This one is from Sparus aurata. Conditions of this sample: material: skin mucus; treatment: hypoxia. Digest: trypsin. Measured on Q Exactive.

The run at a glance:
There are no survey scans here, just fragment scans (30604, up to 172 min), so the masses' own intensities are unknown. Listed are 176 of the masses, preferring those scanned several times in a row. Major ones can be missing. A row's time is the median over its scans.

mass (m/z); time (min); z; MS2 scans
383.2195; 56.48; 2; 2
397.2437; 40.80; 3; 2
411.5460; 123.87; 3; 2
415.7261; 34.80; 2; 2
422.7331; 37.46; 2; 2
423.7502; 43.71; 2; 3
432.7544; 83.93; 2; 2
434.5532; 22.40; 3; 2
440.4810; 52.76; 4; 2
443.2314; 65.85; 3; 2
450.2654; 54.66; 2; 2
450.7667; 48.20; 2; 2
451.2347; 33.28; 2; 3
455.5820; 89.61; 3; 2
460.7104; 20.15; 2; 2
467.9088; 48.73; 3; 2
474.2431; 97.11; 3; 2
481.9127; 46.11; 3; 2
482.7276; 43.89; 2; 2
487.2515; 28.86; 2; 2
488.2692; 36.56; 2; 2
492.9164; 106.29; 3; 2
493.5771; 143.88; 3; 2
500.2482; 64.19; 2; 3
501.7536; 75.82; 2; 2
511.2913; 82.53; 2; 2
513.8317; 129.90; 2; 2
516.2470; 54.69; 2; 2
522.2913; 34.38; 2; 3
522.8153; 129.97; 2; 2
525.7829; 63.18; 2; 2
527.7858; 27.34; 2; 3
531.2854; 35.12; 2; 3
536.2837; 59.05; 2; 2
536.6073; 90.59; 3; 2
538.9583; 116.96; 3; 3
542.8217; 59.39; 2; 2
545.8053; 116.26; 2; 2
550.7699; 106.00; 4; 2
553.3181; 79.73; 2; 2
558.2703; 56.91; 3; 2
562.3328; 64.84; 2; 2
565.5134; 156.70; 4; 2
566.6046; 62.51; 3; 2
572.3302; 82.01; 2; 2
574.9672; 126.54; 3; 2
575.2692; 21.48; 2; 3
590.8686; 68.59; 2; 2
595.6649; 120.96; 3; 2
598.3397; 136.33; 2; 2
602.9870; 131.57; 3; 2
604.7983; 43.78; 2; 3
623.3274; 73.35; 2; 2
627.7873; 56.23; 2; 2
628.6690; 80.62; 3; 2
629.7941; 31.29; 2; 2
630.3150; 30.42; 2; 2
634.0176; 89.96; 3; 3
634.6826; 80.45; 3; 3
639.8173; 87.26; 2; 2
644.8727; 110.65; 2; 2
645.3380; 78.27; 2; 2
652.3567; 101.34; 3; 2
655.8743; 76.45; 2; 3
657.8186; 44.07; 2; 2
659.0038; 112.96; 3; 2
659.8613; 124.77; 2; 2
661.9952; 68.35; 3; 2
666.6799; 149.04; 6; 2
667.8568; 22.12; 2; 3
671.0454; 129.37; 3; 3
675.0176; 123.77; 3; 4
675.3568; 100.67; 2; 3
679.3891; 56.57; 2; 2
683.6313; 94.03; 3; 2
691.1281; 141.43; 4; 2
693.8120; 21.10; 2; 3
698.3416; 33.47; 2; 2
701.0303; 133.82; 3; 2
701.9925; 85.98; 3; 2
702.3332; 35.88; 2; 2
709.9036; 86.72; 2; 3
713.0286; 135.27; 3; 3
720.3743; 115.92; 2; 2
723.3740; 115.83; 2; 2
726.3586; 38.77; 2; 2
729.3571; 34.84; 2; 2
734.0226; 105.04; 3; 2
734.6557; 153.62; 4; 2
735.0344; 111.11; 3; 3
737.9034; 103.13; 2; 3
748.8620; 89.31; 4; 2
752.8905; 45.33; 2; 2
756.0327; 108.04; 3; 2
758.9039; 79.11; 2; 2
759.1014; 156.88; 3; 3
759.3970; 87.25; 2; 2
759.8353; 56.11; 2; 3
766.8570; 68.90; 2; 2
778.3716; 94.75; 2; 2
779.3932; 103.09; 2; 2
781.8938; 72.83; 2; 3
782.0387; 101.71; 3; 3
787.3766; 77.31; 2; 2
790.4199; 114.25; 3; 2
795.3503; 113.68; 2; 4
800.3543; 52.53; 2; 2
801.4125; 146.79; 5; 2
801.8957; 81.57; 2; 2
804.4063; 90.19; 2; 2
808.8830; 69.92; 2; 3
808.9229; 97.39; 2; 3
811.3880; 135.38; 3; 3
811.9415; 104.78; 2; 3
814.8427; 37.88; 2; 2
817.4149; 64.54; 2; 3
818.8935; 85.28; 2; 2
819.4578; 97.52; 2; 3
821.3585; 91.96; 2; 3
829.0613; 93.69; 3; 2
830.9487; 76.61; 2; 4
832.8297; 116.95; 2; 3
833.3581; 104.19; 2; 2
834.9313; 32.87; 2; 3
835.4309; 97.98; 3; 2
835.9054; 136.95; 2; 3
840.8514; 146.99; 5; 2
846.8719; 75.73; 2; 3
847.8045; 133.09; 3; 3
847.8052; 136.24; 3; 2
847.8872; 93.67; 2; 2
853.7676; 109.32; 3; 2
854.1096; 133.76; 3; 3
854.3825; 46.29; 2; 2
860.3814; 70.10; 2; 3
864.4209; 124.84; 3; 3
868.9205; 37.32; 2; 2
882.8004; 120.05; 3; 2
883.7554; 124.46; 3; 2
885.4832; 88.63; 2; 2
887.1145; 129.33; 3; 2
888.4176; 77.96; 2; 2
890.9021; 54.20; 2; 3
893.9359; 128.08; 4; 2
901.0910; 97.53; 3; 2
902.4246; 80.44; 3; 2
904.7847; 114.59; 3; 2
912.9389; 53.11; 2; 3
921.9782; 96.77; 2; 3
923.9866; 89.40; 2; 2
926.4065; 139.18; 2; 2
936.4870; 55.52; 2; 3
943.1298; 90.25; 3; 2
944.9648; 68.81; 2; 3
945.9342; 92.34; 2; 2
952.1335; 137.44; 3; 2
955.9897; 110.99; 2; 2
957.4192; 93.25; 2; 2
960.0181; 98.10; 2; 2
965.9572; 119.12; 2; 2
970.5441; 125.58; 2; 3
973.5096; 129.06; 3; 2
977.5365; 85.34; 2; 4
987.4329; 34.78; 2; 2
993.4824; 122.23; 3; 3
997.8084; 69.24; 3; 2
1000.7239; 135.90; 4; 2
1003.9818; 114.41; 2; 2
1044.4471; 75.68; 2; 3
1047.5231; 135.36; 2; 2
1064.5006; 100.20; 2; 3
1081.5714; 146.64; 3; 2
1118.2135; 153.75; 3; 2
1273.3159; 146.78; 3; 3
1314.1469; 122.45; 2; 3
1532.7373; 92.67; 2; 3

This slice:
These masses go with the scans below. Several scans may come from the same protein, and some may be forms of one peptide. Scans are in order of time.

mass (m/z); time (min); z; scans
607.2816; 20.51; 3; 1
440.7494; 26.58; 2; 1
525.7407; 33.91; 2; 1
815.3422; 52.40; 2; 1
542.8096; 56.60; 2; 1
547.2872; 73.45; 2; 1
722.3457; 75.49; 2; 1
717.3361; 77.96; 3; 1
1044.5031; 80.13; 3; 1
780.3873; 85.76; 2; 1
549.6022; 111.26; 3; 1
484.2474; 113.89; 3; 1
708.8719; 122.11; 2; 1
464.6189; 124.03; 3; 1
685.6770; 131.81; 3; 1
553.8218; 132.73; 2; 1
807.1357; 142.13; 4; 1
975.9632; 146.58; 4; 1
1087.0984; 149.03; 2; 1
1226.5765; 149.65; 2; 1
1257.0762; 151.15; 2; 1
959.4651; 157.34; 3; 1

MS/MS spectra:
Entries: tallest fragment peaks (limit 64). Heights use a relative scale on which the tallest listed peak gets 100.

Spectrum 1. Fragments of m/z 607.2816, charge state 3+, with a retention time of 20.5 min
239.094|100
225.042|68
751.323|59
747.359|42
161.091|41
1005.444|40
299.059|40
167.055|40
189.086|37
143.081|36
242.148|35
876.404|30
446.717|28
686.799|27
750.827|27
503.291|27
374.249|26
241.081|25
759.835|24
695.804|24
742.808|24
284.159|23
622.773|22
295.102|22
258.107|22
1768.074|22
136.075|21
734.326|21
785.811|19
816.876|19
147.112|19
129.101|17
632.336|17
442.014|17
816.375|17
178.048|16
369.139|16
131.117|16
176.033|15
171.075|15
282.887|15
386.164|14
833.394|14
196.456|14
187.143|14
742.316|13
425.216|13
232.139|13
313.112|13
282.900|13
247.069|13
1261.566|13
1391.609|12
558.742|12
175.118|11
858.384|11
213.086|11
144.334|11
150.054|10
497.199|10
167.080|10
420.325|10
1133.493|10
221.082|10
Proposed sequence: STLQEQQEEDEEARK
Probability: 0.99
Source protein: Myosin heavy chain 10 (MYH10, A0A671UJA6)
Annotation: 129.101 [y1-H2O]; 147.112 [y1]; 161.091 [a2]; 171.075 [b2-H2O]; 189.086 [b2]; 284.159 [b3-H2O]; 374.249 [y3]; 386.164 [int QEQ]; 503.291 [y4]; 558.742 [y9-NH3++]; 622.773 [y10-NH3++]; 632.336 [y5]; 686.799 [y11-H2O++]; 695.804 [y11++]; 747.359 [y6]; 750.827 [y12-H2O++]; 751.323 [y12-NH3++]; 759.835 [y12++]; 816.375 [y13++]; 816.876 [y13++ isotope]; 858.384 [y7-H2O]; 876.404 [y7]; 1005.444 [y8]; 1133.493 [y9]; 1261.566 [y10]

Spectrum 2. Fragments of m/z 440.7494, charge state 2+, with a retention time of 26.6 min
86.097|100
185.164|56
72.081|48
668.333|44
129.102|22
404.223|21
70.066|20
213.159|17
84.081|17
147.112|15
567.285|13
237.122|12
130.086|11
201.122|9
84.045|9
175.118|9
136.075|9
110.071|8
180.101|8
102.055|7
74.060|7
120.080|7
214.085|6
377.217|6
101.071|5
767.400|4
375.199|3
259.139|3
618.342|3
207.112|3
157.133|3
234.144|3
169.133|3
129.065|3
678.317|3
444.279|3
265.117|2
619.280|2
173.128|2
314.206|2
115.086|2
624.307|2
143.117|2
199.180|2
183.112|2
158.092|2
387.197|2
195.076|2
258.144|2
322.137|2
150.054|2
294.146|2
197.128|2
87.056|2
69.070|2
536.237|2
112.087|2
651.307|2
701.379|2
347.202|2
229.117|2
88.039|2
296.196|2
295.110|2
Proposed sequence: LVTYGATR
Probability: 0.99
Source protein: Propionyl-CoA carboxylase alpha chain, mitochondrial (PCCA, A0A671W3Z5)
Annotation: 72.081 [imm(V)]; 74.060 [imm(T)]; 86.097 [imm(L/I)]; 101.071 [int GA-CO]; 112.087 [imm(R-NH3)]; 129.065 [int GA]; 136.075 [imm(Y)]; 158.092 [y1-NH3]; 173.128 [int VT-CO]; 175.118 [y1]; 183.112 [int VT-H2O]; 185.164 [a2]; 201.122 [int VT]; 213.159 [b2]; 237.122 [int TY-CO]; 259.139 [y2-NH3]; 265.117 [int TY]; 296.196 [b3-H2O]; 314.206 [b3]; 322.137 [int TYG]; 347.202 [y3]; 375.199 [y7-H2O++]; 387.197 [y4-NH3]; 404.223 [y4]; 567.285 [y5]; 651.307 [y6-NH3]; 668.333 [y6]; 767.400 [y7]

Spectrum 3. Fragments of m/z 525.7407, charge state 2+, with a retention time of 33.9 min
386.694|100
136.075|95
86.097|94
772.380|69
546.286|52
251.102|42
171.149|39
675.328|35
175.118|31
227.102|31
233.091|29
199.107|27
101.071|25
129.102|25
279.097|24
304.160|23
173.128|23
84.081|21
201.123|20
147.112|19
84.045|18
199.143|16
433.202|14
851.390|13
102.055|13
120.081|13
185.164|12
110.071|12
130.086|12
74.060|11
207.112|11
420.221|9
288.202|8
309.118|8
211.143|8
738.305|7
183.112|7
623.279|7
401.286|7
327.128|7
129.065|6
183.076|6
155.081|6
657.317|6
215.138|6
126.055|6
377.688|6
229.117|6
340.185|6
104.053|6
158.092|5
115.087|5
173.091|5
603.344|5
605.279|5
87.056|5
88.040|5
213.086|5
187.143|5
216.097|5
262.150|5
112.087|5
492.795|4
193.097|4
Proposed sequence: YDPELEER
Probability: 0.99
Source protein: Transgelin (TAGLN, A0A671X4V3)
Annotation: 84.045 [imm(E-H2O)]; 86.097 [imm(L/I)]; 88.040 [imm(D)]; 102.055 [imm(E)]; 112.087 [imm(R-NH3)]; 136.075 [imm(Y)]; 158.092 [y1-NH3]; 175.118 [y1]; 199.107 [int PE-CO]; 213.086 [int DP]; 227.102 [int PE]; 251.102 [a2]; 279.097 [b2]; 304.160 [y2]; 340.185 [int PEL]; 377.688 [y6-H2O++]; 386.694 [y6++]; 433.202 [y3]; 546.286 [y4]; 657.317 [y5-H2O]; 675.328 [y5]; 772.380 [y6]

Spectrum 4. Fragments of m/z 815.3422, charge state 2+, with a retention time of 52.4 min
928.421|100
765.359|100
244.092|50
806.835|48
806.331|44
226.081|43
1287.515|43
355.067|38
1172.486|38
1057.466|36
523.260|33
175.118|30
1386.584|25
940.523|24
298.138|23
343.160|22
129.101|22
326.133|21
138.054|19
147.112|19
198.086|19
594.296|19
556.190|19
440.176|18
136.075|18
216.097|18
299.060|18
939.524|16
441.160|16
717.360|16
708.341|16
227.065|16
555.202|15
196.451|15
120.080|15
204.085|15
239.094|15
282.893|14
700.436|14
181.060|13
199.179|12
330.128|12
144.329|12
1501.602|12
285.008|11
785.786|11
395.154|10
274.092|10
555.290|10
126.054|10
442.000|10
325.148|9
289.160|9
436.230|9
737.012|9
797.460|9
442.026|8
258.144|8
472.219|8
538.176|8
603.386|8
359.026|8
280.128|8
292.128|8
Proposed sequence: QDVDDEYGNASFNR
Probability: 0.99
Source protein: SWI/SNF related BAF chromatin remodeling complex subunit ATPase 4a (SMARCA4, A0A671YKX8)
Annotation: 120.080 [imm(F)]; 136.075 [imm(Y)]; 175.118 [y1]; 216.097 [a2]; 226.081 [b2-H2O]; 227.065 [b2-NH3]; 244.092 [b2]; 289.160 [y2]; 325.148 [b3-H2O]; 326.133 [b3-NH3]; 330.128 [int DVD]; 343.160 [b3]; 436.230 [y3]; 440.176 [b4-H2O]; 441.160 [b4-NH3]; 523.260 [y4]; 555.202 [b5-H2O]; 556.190 [b5-NH3]; 594.296 [y5]; 708.341 [y6]; 765.359 [y7]; 806.331 [precursor-H2O++]; 806.835 [precursor-H2O++ isotope]; 928.421 [y8]; 1057.466 [y9]; 1172.486 [y10]; 1287.515 [y11]; 1386.584 [y12]; 1501.602 [y13]

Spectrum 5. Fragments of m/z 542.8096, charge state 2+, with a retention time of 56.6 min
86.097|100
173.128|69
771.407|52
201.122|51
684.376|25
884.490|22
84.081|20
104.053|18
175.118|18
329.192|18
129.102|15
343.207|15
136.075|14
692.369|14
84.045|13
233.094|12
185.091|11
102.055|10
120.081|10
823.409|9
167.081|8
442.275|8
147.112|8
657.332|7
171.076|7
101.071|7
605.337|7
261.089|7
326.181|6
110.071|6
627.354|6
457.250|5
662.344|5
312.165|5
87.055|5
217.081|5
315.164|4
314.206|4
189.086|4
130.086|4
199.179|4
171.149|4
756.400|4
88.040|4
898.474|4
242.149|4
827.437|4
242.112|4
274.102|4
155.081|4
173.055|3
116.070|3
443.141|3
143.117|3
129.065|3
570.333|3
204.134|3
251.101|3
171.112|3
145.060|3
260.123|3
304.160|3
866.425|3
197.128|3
Proposed sequence: SIISGGLQPGR
Probability: 0.99
Source protein: Galectin (LOC115574269, A0A671VTX0)
Annotation: 84.045 [imm(Q-NH3)]; 86.097 [imm(L/I)]; 101.071 [imm(Q)]; 143.117 [int GL-CO]; 145.060 [int SG]; 155.081 [int PG]; 171.112 [int GL]; 173.128 [a2]; 175.118 [y1]; 201.122 [b2]; 242.149 [int LQ]; 312.165 [y3-NH3]; 314.206 [b3]; 315.164 [int ISGG]; 329.192 [y3]; 457.250 [y4]; 570.333 [y5]; 627.354 [y6]; 684.376 [y7]; 771.407 [y8]; 884.490 [y9]

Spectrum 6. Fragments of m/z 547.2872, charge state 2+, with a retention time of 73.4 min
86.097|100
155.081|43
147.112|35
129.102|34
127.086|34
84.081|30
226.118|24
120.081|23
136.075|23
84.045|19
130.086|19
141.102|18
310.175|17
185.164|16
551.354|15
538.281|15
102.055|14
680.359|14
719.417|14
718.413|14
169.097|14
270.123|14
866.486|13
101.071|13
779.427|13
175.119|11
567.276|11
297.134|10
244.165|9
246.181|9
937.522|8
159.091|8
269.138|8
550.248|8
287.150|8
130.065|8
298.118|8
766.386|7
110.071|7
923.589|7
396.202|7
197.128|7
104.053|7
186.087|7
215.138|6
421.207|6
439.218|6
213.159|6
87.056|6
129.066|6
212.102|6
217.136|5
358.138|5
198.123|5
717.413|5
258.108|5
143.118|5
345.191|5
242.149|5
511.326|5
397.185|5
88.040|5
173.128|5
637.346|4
Proposed sequence: QWVIQEYK
Probability: 0.99
Source protein: Protein farnesyltransferase/geranylgeranyltransferase type-1 subunit alpha (FNTA, A0A671YB80)
Annotation: 84.045 [imm(E-H2O)]; 84.081 [imm(K-NH3)]; 86.097 [imm(L/I)]; 101.071 [a1]; 102.055 [imm(E)]; 129.102 [y1-H2O]; 130.086 [y1-NH3]; 136.075 [imm(Y)]; 147.112 [y1]; 159.091 [imm(W)]; 287.150 [a2]; 297.134 [b2-H2O]; 298.118 [b2-NH3]; 310.175 [y2]; 396.202 [b3-H2O]; 397.185 [b3-NH3]; 421.207 [y3-H2O]; 439.218 [y3]; 538.281 [precursor-H2O++]; 550.248 [y4-NH3]; 567.276 [y4]; 637.346 [b5-H2O]; 680.359 [y5]; 766.386 [b6-H2O]; 779.427 [y6]

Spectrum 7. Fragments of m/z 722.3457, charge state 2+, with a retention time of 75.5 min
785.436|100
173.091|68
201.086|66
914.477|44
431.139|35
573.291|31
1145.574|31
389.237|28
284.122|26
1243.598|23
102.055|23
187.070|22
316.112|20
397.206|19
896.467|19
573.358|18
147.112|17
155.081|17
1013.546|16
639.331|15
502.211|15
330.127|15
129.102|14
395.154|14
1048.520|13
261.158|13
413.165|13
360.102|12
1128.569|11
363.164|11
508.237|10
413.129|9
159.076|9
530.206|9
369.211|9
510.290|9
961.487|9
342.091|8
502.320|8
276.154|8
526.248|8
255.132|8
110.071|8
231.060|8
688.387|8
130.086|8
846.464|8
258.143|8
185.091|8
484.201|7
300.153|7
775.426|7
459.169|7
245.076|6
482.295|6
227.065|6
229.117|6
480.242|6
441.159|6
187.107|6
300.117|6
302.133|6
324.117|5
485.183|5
Proposed sequence: AEDDVEPDAILEK
Probability: 0.99
Source protein: a variant or close relative of Drebrin-like b (DBNL, A0A671YCF7)
Annotation: 102.055 [imm(E)]; 129.102 [y1-H2O]; 130.086 [y1-NH3]; 147.112 [y1]; 159.076 [int DA-CO]; 173.091 [a2]; 187.070 [int DA]; 201.086 [b2]; 227.065 [int ED-H2O]; 229.117 [int VE]; 231.060 [int DD]; 245.076 [int ED]; 258.143 [y2-H2O]; 276.154 [y2]; 284.122 [int PDA]; 300.153 [int DAI]; 316.112 [b3]; 330.127 [int DDV]; 342.091 [int EDD-H2O]; 360.102 [int EDD]; 389.237 [y3]; 397.206 [int PDAI]; 413.129 [b4-H2O]; 413.165 [int EPDA]; 431.139 [b4]; 459.169 [int EDDV]; 502.211 [a5]; 502.320 [y4]; 510.290 [int PDAIL]; 530.206 [b5]; 573.358 [y5]; 639.331 [int PDAILE]; 688.387 [y6]; 785.436 [y7]; 896.467 [y8-H2O]; 914.477 [y8]; 1013.546 [y9]; 1128.569 [y10]; 1243.598 [y11]

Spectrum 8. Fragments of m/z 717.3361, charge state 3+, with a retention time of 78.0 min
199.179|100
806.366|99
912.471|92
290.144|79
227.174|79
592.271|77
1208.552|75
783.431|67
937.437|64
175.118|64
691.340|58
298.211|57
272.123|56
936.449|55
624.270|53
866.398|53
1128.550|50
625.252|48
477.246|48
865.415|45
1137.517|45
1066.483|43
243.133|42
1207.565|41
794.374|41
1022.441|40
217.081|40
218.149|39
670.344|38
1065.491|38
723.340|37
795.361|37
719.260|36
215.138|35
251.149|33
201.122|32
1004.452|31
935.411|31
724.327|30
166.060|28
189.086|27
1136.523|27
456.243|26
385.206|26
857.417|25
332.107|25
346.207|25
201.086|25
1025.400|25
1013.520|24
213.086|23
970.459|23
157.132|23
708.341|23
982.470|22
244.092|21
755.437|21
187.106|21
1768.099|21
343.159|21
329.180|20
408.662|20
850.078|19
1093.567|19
Proposed sequence: AAELREIETDSEDVDMQAK
Probability: 0.99
Source protein: THO complex 1 (THOC1, A0A671XYL5)
Annotation: 201.122 [y2-NH3]; 218.149 [y2]; 272.123 [b3]; 329.180 [y3-NH3]; 332.107 [int DSE]; 346.207 [y3]; 385.206 [b4]; 477.246 [y4]; 592.271 [y5]; 670.344 [b6]; 691.340 [y6]; 755.437 [a7]; 783.431 [b7]; 806.366 [y7]; 912.471 [b8]; 935.411 [y8]; 1004.452 [y17++]; 1013.520 [b9]; 1022.441 [y9]; 1128.550 [b10]

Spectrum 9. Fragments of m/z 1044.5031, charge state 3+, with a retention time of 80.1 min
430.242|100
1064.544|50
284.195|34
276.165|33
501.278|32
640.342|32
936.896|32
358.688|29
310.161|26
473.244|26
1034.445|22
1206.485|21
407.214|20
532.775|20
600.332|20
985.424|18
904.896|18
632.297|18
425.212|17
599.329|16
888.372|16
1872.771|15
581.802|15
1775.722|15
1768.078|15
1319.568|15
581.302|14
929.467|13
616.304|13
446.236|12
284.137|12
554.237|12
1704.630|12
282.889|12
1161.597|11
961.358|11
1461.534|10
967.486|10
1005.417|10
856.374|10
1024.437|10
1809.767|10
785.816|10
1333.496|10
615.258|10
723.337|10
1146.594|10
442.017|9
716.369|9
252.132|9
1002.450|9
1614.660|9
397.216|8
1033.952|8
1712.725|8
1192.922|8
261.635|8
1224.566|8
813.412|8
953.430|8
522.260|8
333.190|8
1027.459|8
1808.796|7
Proposed sequence: unidentified

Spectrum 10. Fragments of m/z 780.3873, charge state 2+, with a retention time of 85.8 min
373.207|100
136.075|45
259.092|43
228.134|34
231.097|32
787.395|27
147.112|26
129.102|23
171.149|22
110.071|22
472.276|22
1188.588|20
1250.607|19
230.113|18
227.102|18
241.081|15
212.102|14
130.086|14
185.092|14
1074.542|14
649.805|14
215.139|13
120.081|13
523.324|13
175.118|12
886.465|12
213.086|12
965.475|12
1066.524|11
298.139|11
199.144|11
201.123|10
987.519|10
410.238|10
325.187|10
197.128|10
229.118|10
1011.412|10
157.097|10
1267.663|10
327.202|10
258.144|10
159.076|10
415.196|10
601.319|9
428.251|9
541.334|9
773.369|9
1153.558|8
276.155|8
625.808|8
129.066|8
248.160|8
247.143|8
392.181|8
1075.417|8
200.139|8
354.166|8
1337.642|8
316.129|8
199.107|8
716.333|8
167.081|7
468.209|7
Proposed sequence: EEINSTVWEVPEK
Probability: 0.90
Source protein: mitogen-activated protein kinase (mapk13, A0A671W2E9)
Annotation: 129.102 [y1-H2O]; 130.086 [y1-NH3]; 147.112 [y1]; 231.097 [a2]; 241.081 [b2-H2O]; 258.144 [y2-H2O]; 259.092 [b2]; 276.155 [y2]; 354.166 [b3-H2O]; 373.207 [y3]; 415.196 [int VWE]; 468.209 [b4-H2O]; 472.276 [y4]; 601.319 [y5]; 773.369 [b7]; 787.395 [y6]; 886.465 [y7]; 987.519 [y8]; 1074.542 [y9]; 1188.588 [y10]

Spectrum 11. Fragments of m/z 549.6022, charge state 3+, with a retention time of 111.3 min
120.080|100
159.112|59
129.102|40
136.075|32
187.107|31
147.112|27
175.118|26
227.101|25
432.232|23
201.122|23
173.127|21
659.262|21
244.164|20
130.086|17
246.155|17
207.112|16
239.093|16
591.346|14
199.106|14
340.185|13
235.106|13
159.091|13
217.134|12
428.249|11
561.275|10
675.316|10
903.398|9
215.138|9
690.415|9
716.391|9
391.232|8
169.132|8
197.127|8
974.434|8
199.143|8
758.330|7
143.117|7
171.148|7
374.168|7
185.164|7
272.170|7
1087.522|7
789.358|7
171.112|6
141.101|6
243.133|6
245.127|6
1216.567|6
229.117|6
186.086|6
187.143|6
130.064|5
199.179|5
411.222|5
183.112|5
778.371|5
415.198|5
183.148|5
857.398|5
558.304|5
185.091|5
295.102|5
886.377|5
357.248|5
Proposed sequence: SVFPELANNNEWAR
Probability: 0.99
Source protein: 26S proteasome non-ATPase regulatory subunit 3 (PSMD3, A0A671WHM3)
Annotation: 120.080 [imm(F)]; 159.091 [imm(W)]; 159.112 [a2]; 175.118 [y1]; 187.107 [b2]; 246.155 [y2]; 340.185 [int PEL]; 374.168 [int FPE]; 411.222 [int PELA]; 432.232 [y3]; 561.275 [y4]; 675.316 [y5]; 789.358 [y6]; 886.377 [y7-NH3]; 903.398 [y7]; 974.434 [y8]; 1087.522 [y9]; 1216.567 [y10]

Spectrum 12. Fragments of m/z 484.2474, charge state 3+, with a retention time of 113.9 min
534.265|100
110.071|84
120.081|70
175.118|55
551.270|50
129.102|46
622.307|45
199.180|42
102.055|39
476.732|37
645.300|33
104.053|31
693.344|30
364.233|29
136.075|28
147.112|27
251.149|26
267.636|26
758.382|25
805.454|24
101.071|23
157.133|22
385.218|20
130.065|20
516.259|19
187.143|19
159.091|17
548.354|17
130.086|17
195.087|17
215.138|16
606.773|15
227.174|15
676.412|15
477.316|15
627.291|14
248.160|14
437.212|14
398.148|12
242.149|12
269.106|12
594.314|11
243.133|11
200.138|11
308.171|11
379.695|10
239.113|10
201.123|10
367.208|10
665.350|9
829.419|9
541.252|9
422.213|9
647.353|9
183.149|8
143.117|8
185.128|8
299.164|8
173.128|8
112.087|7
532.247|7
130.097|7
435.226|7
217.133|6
Proposed sequence: HGLWGAALEMHTK
Probability: 0.99
Source protein: Betaine--homocysteine S-methyltransferase 1-like (LOC115582329, A0A671UZA2)
Annotation: 102.055 [imm(E)]; 104.053 [imm(M)]; 110.071 [imm(H)]; 129.102 [y1-H2O]; 130.086 [y1-NH3]; 147.112 [y1]; 159.091 [imm(W)]; 195.087 [b2]; 248.160 [y2]; 308.171 [b3]; 367.208 [y3-H2O]; 379.695 [y6++]; 385.218 [y3]; 398.148 [int EMH]; 516.259 [y4]; 551.270 [b5]; 594.314 [a6]; 622.307 [b6]; 627.291 [y5-H2O]; 645.300 [y5]; 665.350 [a7]; 693.344 [b7]; 758.382 [y6]; 829.419 [y7]

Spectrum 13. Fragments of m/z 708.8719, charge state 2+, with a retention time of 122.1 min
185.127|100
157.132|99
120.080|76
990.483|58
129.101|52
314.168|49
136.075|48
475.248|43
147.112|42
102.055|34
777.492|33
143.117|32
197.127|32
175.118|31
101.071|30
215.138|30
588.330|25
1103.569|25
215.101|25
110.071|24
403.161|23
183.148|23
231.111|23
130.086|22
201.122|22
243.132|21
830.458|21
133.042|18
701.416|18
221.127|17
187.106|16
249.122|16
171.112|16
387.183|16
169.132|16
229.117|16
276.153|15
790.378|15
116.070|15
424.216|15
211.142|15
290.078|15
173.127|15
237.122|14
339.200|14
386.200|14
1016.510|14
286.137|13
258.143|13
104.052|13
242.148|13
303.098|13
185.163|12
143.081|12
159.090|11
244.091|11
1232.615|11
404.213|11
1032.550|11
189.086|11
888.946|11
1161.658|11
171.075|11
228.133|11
Proposed sequence: ALEIC[Carbamidomethyl]ELLAQEK
Probability: 0.99
Source protein: Protein farnesyltransferase/geranylgeranyltransferase type-1 subunit alpha (FNTA, A0A671YB80)
Annotation: 101.071 [imm(Q)]; 102.055 [imm(E)]; 129.101 [y1-H2O]; 130.086 [y1-NH3]; 133.042 [imm(C(cam))]; 147.112 [y1]; 157.132 [a2]; 185.127 [b2]; 258.143 [y2-H2O]; 276.153 [y2]; 314.168 [b3]; 386.200 [y3-H2O]; 387.183 [y3-NH3]; 403.161 [int EIC[Carbamidomethyl]]; 404.213 [y3]; 475.248 [y4]; 588.330 [y5]; 701.416 [y6]; 830.458 [y7]; 990.483 [y8]; 1103.569 [y9]; 1232.615 [y10]

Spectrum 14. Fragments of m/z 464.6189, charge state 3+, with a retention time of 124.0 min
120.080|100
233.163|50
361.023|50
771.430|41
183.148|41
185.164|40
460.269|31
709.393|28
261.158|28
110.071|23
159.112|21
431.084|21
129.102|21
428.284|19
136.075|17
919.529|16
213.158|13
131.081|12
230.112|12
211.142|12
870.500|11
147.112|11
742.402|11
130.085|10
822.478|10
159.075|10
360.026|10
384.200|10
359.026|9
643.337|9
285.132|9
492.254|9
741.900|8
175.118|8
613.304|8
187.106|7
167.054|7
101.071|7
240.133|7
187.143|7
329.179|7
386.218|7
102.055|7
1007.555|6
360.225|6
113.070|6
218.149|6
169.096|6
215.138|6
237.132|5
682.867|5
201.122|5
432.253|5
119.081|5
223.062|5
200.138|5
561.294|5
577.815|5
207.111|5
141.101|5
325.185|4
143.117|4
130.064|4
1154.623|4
Proposed sequence: FLVIPIGSHPLAK
Probability: 0.99
Source protein: Phosphofurin acidic cluster sorting protein 1-like (zmp:0000000755, A0A671VKM5)
Annotation: 110.071 [imm(H)]; 120.080 [imm(F)]; 129.102 [y1-H2O]; 130.085 [y1-NH3]; 147.112 [y1]; 200.138 [y2-H2O]; 201.122 [y2-NH3]; 218.149 [y2]; 233.163 [a2]; 261.158 [b2]; 360.225 [b3]; 428.284 [y4]; 460.269 [y9++]; 492.254 [int PIGSH]; 709.393 [y7]; 822.478 [y8]; 919.529 [y9]
Further peaks fit a co-eluting peptide: ASVITQVFHVPLEERK [z=4] - 159.075 [b2]; 432.253 [y3]; 561.294 [y4]; 771.430 [y6]; 870.500 [y7]; 1007.555 [y8]; 1154.623 [y9]

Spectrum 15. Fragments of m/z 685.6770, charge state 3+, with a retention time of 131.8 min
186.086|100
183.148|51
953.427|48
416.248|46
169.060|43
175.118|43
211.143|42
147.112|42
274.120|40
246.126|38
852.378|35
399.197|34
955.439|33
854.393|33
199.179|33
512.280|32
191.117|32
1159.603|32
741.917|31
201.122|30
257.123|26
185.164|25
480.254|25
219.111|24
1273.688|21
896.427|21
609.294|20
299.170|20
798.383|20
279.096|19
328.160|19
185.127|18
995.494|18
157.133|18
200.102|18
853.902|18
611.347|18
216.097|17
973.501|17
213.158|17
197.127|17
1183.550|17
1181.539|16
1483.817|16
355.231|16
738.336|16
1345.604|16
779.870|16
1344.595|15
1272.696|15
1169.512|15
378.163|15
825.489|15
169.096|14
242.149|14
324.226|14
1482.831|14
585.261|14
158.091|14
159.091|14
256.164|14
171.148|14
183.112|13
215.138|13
Proposed sequence: GAQAAIVVYDITNEESFAR with an M+1 precursor
Probability: 0.90
Source protein: small monomeric GTPase (RAB5A, A0A671V0R9)
Annotation: 158.091 [y1-NH3]; 175.118 [y1]; 256.164 [int AAI]; 257.123 [b3]; 328.160 [b4]; 355.231 [int AAIV]; 378.163 [int VYD]; 399.197 [b5]; 480.254 [y4]; 512.280 [b6]; 609.294 [y5]; 611.347 [b7]; 738.336 [y6]; 852.378 [y7]; 953.427 [y8]; 1181.539 [y10]; 1344.595 [y11]; 1345.604 [y11 isotope]

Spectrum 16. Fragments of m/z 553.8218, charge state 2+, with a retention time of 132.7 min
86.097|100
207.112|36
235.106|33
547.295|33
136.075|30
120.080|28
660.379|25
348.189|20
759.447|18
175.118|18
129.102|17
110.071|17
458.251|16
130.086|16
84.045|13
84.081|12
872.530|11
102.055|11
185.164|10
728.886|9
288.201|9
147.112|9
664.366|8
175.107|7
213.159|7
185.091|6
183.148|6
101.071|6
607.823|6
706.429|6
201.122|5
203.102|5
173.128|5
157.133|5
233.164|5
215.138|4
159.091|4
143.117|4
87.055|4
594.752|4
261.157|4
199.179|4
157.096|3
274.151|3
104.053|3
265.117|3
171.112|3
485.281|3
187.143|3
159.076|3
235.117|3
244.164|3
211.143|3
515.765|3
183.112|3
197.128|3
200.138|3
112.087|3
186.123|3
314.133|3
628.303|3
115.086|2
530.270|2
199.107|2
Proposed sequence: SFLVLPFQR
Probability: 0.99
Source protein: DH domain-containing protein (A0A671WHW8)
Annotation: 84.045 [imm(Q-NH3)]; 86.097 [imm(L/I)]; 101.071 [imm(Q)]; 112.087 [imm(R-NH3)]; 120.080 [imm(F)]; 175.118 [y1]; 183.148 [int LP-CO]; 185.164 [int LV-CO]; 207.112 [a2]; 211.143 [int LP]; 213.159 [int LV]; 233.164 [int FL-CO]; 235.106 [b2]; 261.157 [int FL]; 274.151 [y4++]; 348.189 [b3]; 530.270 [y4-NH3]; 547.295 [y4]; 660.379 [y5]; 759.447 [y6]; 872.530 [y7]

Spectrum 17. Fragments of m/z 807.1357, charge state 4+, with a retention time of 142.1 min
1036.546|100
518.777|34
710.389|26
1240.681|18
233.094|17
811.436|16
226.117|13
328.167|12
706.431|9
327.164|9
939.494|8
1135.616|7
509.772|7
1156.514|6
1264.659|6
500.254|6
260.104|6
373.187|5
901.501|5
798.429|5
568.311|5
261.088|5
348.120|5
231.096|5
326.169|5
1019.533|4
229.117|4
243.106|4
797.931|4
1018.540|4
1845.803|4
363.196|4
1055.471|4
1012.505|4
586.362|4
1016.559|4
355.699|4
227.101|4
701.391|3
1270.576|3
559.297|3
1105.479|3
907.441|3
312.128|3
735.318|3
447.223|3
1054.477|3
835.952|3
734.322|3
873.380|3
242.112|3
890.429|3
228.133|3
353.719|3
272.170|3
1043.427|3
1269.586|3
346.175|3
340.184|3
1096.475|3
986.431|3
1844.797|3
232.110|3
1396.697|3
Proposed sequence: MTITEFMNHPWINQSMEVPQTPLHTSR
Probability: 0.99
Source protein: non-specific serine/threonine protein kinase (MAPKAPK2, A0A671UNR9)
Annotation: 226.117 [int PQ]; 228.133 [int IN]; 229.117 [int EV]; 231.096 [int TE]; 233.094 [b2]; 243.106 [int NQ]; 261.088 [int ME]; 326.169 [int EVP]; 327.164 [int PQT]; 328.167 [b3-H2O]; 346.175 [b3]; 348.120 [int SME]; 355.699 [y6++]; 363.196 [y3]; 447.223 [b4]; 500.254 [y4]; 509.772 [y9-H2O++]; 518.777 [y9++]; 568.311 [y10++]; 710.389 [y6]; 811.436 [y7]; 939.494 [y8]; 1012.505 [y17++]; 1018.540 [y9-H2O]; 1036.546 [y9]; 1105.479 [b9]; 1135.616 [y10]; 1264.659 [y11]

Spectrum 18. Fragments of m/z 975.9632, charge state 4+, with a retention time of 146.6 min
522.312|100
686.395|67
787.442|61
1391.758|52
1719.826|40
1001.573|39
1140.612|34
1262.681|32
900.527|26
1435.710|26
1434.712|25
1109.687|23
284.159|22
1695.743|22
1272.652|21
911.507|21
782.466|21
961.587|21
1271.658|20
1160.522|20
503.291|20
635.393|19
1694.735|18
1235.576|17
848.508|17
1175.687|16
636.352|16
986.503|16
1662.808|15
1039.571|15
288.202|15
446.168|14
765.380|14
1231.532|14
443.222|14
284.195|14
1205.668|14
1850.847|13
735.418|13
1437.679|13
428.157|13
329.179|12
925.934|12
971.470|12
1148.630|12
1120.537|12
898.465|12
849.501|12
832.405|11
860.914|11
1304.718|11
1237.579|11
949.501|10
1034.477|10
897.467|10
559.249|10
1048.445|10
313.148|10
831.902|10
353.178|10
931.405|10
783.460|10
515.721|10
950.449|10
Proposed sequence: STLQETTAEGM[Oxidation]QTTLNTNLMGPMYMTQEFLPHLR
Probability: 0.85
Source protein: C-factor-like (LOC115575889, A0A671YWK5)
Annotation: 284.159 [b3-H2O]; 288.202 [y2]; 329.179 [int TLN]; 443.222 [int LNTN]; 522.312 [y4]; 635.393 [y5]; 782.466 [y6]; 831.902 [y13++]; 832.405 [b8]; 911.507 [y7]; 925.934 [y15++]; 971.470 [precursor-H2O++++]; 1039.571 [y8]; 1140.612 [y9]; 1271.658 [y10]; 1272.652 [y10 isotope]; 1434.712 [y11]; 1435.710 [y11 isotope]; 1662.808 [y13]; 1719.826 [y14]; 1850.847 [y15]

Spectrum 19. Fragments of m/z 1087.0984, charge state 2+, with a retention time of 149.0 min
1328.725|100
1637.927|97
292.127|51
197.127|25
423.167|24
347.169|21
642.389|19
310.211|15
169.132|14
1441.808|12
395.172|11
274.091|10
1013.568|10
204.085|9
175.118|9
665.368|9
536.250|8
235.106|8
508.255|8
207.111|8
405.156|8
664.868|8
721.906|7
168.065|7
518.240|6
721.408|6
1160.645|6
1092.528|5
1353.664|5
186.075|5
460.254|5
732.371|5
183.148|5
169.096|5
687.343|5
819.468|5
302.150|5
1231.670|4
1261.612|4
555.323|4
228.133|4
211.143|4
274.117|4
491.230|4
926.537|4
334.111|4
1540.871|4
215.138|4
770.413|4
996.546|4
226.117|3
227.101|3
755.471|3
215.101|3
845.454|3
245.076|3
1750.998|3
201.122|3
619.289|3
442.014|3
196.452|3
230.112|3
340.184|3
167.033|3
Proposed sequence: SFGMIPVLPAFSGNIPSGILR
Probability: 0.99
Source protein: N-acetyl-alpha-glucosaminidase (NAGLU, A0A671V3V6)
Annotation: 169.096 [int PA]; 169.132 [int PV-CO]; 175.118 [y1]; 183.148 [int IP-CO]; 197.127 [int PV]; 207.111 [a2]; 211.143 [int IP]; 228.133 [int NI]; 235.106 [b2]; 274.117 [b3-H2O]; 292.127 [b3]; 302.150 [int GMI]; 310.211 [int IPV]; 395.172 [a4]; 405.156 [b4-H2O]; 423.167 [b4]; 508.255 [a5]; 518.240 [b5-H2O]; 536.250 [b5]; 642.389 [y6]; 664.868 [y13++]; 665.368 [y13++ isotope]; 721.408 [y14++]; 721.906 [y14++ isotope]; 732.371 [b7]; 755.471 [y7]; 819.468 [y16++]; 845.454 [b8]; 926.537 [y9]; 996.546 [y10-NH3]; 1013.568 [y10]; 1160.645 [y11]; 1231.670 [y12]; 1328.725 [y13]; 1441.808 [y14]; 1540.871 [y15]; 1637.927 [y16]; 1750.998 [y17]

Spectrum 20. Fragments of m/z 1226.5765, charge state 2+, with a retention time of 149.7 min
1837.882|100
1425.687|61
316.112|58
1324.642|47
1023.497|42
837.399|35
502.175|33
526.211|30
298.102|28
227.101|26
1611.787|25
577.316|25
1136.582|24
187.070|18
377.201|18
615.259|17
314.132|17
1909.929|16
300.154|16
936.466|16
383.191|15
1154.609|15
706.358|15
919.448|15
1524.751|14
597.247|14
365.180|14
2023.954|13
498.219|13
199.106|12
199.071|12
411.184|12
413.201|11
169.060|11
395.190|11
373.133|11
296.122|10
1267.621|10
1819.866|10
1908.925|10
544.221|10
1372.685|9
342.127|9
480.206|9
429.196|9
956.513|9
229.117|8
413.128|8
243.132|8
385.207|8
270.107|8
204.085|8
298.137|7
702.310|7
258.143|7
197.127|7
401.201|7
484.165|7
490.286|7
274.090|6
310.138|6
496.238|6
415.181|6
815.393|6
Proposed sequence: EGEIDAPESVTGMLSVMESLTEK
Probability: 0.99
Source protein: C-factor-like (LOC115575889, A0A671YWK5)
Annotation: 169.060 [b2-H2O]; 187.070 [b2]; 199.106 [int PE-CO]; 227.101 [int PE]; 229.117 [int ID]; 243.132 [int EI]; 258.143 [y2-H2O]; 296.122 [int PES-H2O]; 298.102 [b3-H2O]; 298.137 [int APE]; 300.154 [int GEI]; 314.132 [int PES]; 316.112 [b3]; 377.201 [y3]; 401.201 [a4]; 411.184 [b4-H2O]; 413.201 [int PESV]; 415.181 [int GEID]; 429.196 [b4]; 490.286 [y4]; 526.211 [b5-H2O]; 544.221 [b5]; 577.316 [y5]; 597.247 [b6-H2O]; 615.259 [b6]; 706.358 [y6]; 837.399 [y7]; 919.448 [y17++]; 936.466 [y8]; 1023.497 [y9]; 1136.582 [y10]; 1267.621 [y11]; 1324.642 [y12]; 1425.687 [y13]; 1524.751 [y14]; 1611.787 [y15]; 1819.866 [y17-H2O]; 1837.882 [y17]; 1908.925 [y18]; 1909.929 [y18 isotope]; 2023.954 [y19]

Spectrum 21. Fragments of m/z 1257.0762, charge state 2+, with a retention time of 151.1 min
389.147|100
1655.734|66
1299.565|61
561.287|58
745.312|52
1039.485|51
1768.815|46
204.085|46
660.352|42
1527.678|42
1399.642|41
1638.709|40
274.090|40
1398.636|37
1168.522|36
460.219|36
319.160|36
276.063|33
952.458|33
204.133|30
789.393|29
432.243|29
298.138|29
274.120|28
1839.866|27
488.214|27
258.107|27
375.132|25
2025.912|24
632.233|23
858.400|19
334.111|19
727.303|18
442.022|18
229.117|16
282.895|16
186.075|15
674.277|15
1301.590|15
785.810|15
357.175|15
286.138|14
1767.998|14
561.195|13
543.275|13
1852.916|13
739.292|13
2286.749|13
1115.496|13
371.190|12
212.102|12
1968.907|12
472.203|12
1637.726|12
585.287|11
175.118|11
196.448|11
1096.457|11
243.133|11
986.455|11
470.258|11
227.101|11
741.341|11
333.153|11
Proposed sequence: LC[Carbamidomethyl]DVGEAIQEVMESYEVELDGK
Probability: 0.99
Source protein: Methionine aminopeptidase 2 (METAP2, A0A671WX45)
Annotation: 204.133 [y2]; 229.117 [int EV]; 243.133 [int EL]; 258.107 [int QE]; 274.120 [b2]; 276.063 [int C[Carbamidomethyl]D]; 286.138 [int VGE]; 319.160 [y3]; 357.175 [int QEV]; 371.190 [int IQE]; 375.132 [int C[Carbamidomethyl]DV]; 389.147 [b3]; 432.243 [y4]; 460.219 [a4]; 470.258 [int IQEV]; 488.214 [b4]; 543.275 [y5-H2O]; 561.287 [y5]; 660.352 [y6]; 674.277 [b6]; 727.303 [b7-H2O]; 745.312 [b7]; 789.393 [y7]; 858.400 [b8]; 952.458 [y8]; 986.455 [b9]; 1039.485 [y9]; 1115.496 [b10]; 1168.522 [y10]; 1299.565 [y11]; 1398.636 [y12]; 1399.642 [y12 isotope]; 1527.678 [y13]; 1637.726 [y14-H2O]; 1638.709 [y14-NH3]; 1655.734 [y14]; 1768.815 [y15]; 1839.866 [y16]; 1968.907 [y17]; 2025.912 [y18]

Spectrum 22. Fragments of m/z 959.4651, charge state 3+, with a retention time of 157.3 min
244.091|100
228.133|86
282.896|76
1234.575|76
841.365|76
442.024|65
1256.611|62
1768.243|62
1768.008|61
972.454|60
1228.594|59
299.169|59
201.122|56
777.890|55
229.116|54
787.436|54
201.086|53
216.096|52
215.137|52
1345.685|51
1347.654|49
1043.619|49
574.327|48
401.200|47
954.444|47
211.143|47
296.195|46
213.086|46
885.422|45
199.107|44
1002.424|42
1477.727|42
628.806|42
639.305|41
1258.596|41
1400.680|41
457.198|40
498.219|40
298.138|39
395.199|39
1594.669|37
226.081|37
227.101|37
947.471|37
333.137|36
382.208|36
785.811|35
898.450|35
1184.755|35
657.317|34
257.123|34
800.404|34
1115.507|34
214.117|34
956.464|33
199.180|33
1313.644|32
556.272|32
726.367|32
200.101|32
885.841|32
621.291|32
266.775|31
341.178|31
Proposed sequence: EGAQATVDSLVNALNAAGFSQIADSLNEA
Probability: 0.60
Source protein: THO complex 1 (THOC1, A0A671XYL5), if the peptide is right
Annotation: 201.086 [y2-H2O]; 333.137 [y3]; 457.198 [b5]; 639.305 [b7-H2O]; 657.317 [b7]; 841.365 [b9-H2O]; 954.444 [b10-H2O]; 972.454 [b10]; 1234.575 [y12-NH3]; 1256.611 [b13]

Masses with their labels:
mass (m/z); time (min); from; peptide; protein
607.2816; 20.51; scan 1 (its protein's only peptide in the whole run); STLQEQQEEDEEARK; MYH10 (rests on one peptide)
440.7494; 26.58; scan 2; LVTYGATR; PCCA
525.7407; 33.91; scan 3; YDPELEER; TAGLN
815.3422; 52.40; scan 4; QDVDDEYGNASFNR; SMARCA4
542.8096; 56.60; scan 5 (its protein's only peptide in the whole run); SIISGGLQPGR; Galectin (A0A671VTX0) (rests on one peptide)
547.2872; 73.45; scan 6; QWVIQEYK; FNTA
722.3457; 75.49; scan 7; AEDDVEPDAILEK; a variant or close relative of DBNL
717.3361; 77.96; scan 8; AAELREIETDSEDVDMQAK; THOC1
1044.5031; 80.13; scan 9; unassigned; -
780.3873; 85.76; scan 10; EEINSTVWEVPEK; mapk13
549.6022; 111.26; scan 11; SVFPELANNNEWAR; PSMD3
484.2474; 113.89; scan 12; HGLWGAALEMHTK; Betaine--homocysteine S-methyltransferase 1-like (A0A671UZA2)
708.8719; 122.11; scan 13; ALEIC[Carbamidomethyl]ELLAQEK; FNTA
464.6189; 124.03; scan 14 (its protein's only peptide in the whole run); FLVIPIGSHPLAK; Phosphofurin acidic cluster sorting protein 1-like (A0A671VKM5) (rests on one peptide)
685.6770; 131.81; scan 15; GAQAAIVVYDITNEESFAR with an M+1 precursor; RAB5A
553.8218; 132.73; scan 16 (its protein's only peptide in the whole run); SFLVLPFQR; DH domain-containing protein (A0A671WHW8) (rests on one peptide)
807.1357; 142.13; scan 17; MTITEFMNHPWINQSMEVPQTPLHTSR; MAPKAPK2
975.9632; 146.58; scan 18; STLQETTAEGM[Oxidation]QTTLNTNLMGPMYMTQEFLPHLR; C-factor-like (A0A671YWK5)
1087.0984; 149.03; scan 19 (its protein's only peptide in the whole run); SFGMIPVLPAFSGNIPSGILR; NAGLU (rests on one peptide)
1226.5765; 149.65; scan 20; EGEIDAPESVTGMLSVMESLTEK; C-factor-like (A0A671YWK5)
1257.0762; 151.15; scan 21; LC[Carbamidomethyl]DVGEAIQEVMESYEVELDGK; METAP2
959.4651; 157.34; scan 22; EGAQATVDSLVNALNAAGFSQIADSLNEA (uncertain); THOC1, if the peptide is right

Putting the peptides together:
- Scans 6 and 13: 2 peptides of Protein farnesyltransferase/geranylgeranyltransferase type-1 subunit alpha (FNTA, A0A671YB80). These scans cover residues 183-190 and 320-331 of its 373 residues.
- Scans 18 and 20: 2 peptides of C-factor-like (LOC115575889, A0A671YWK5). These scans cover residues 102-135 and 210-232 of its 247 residues.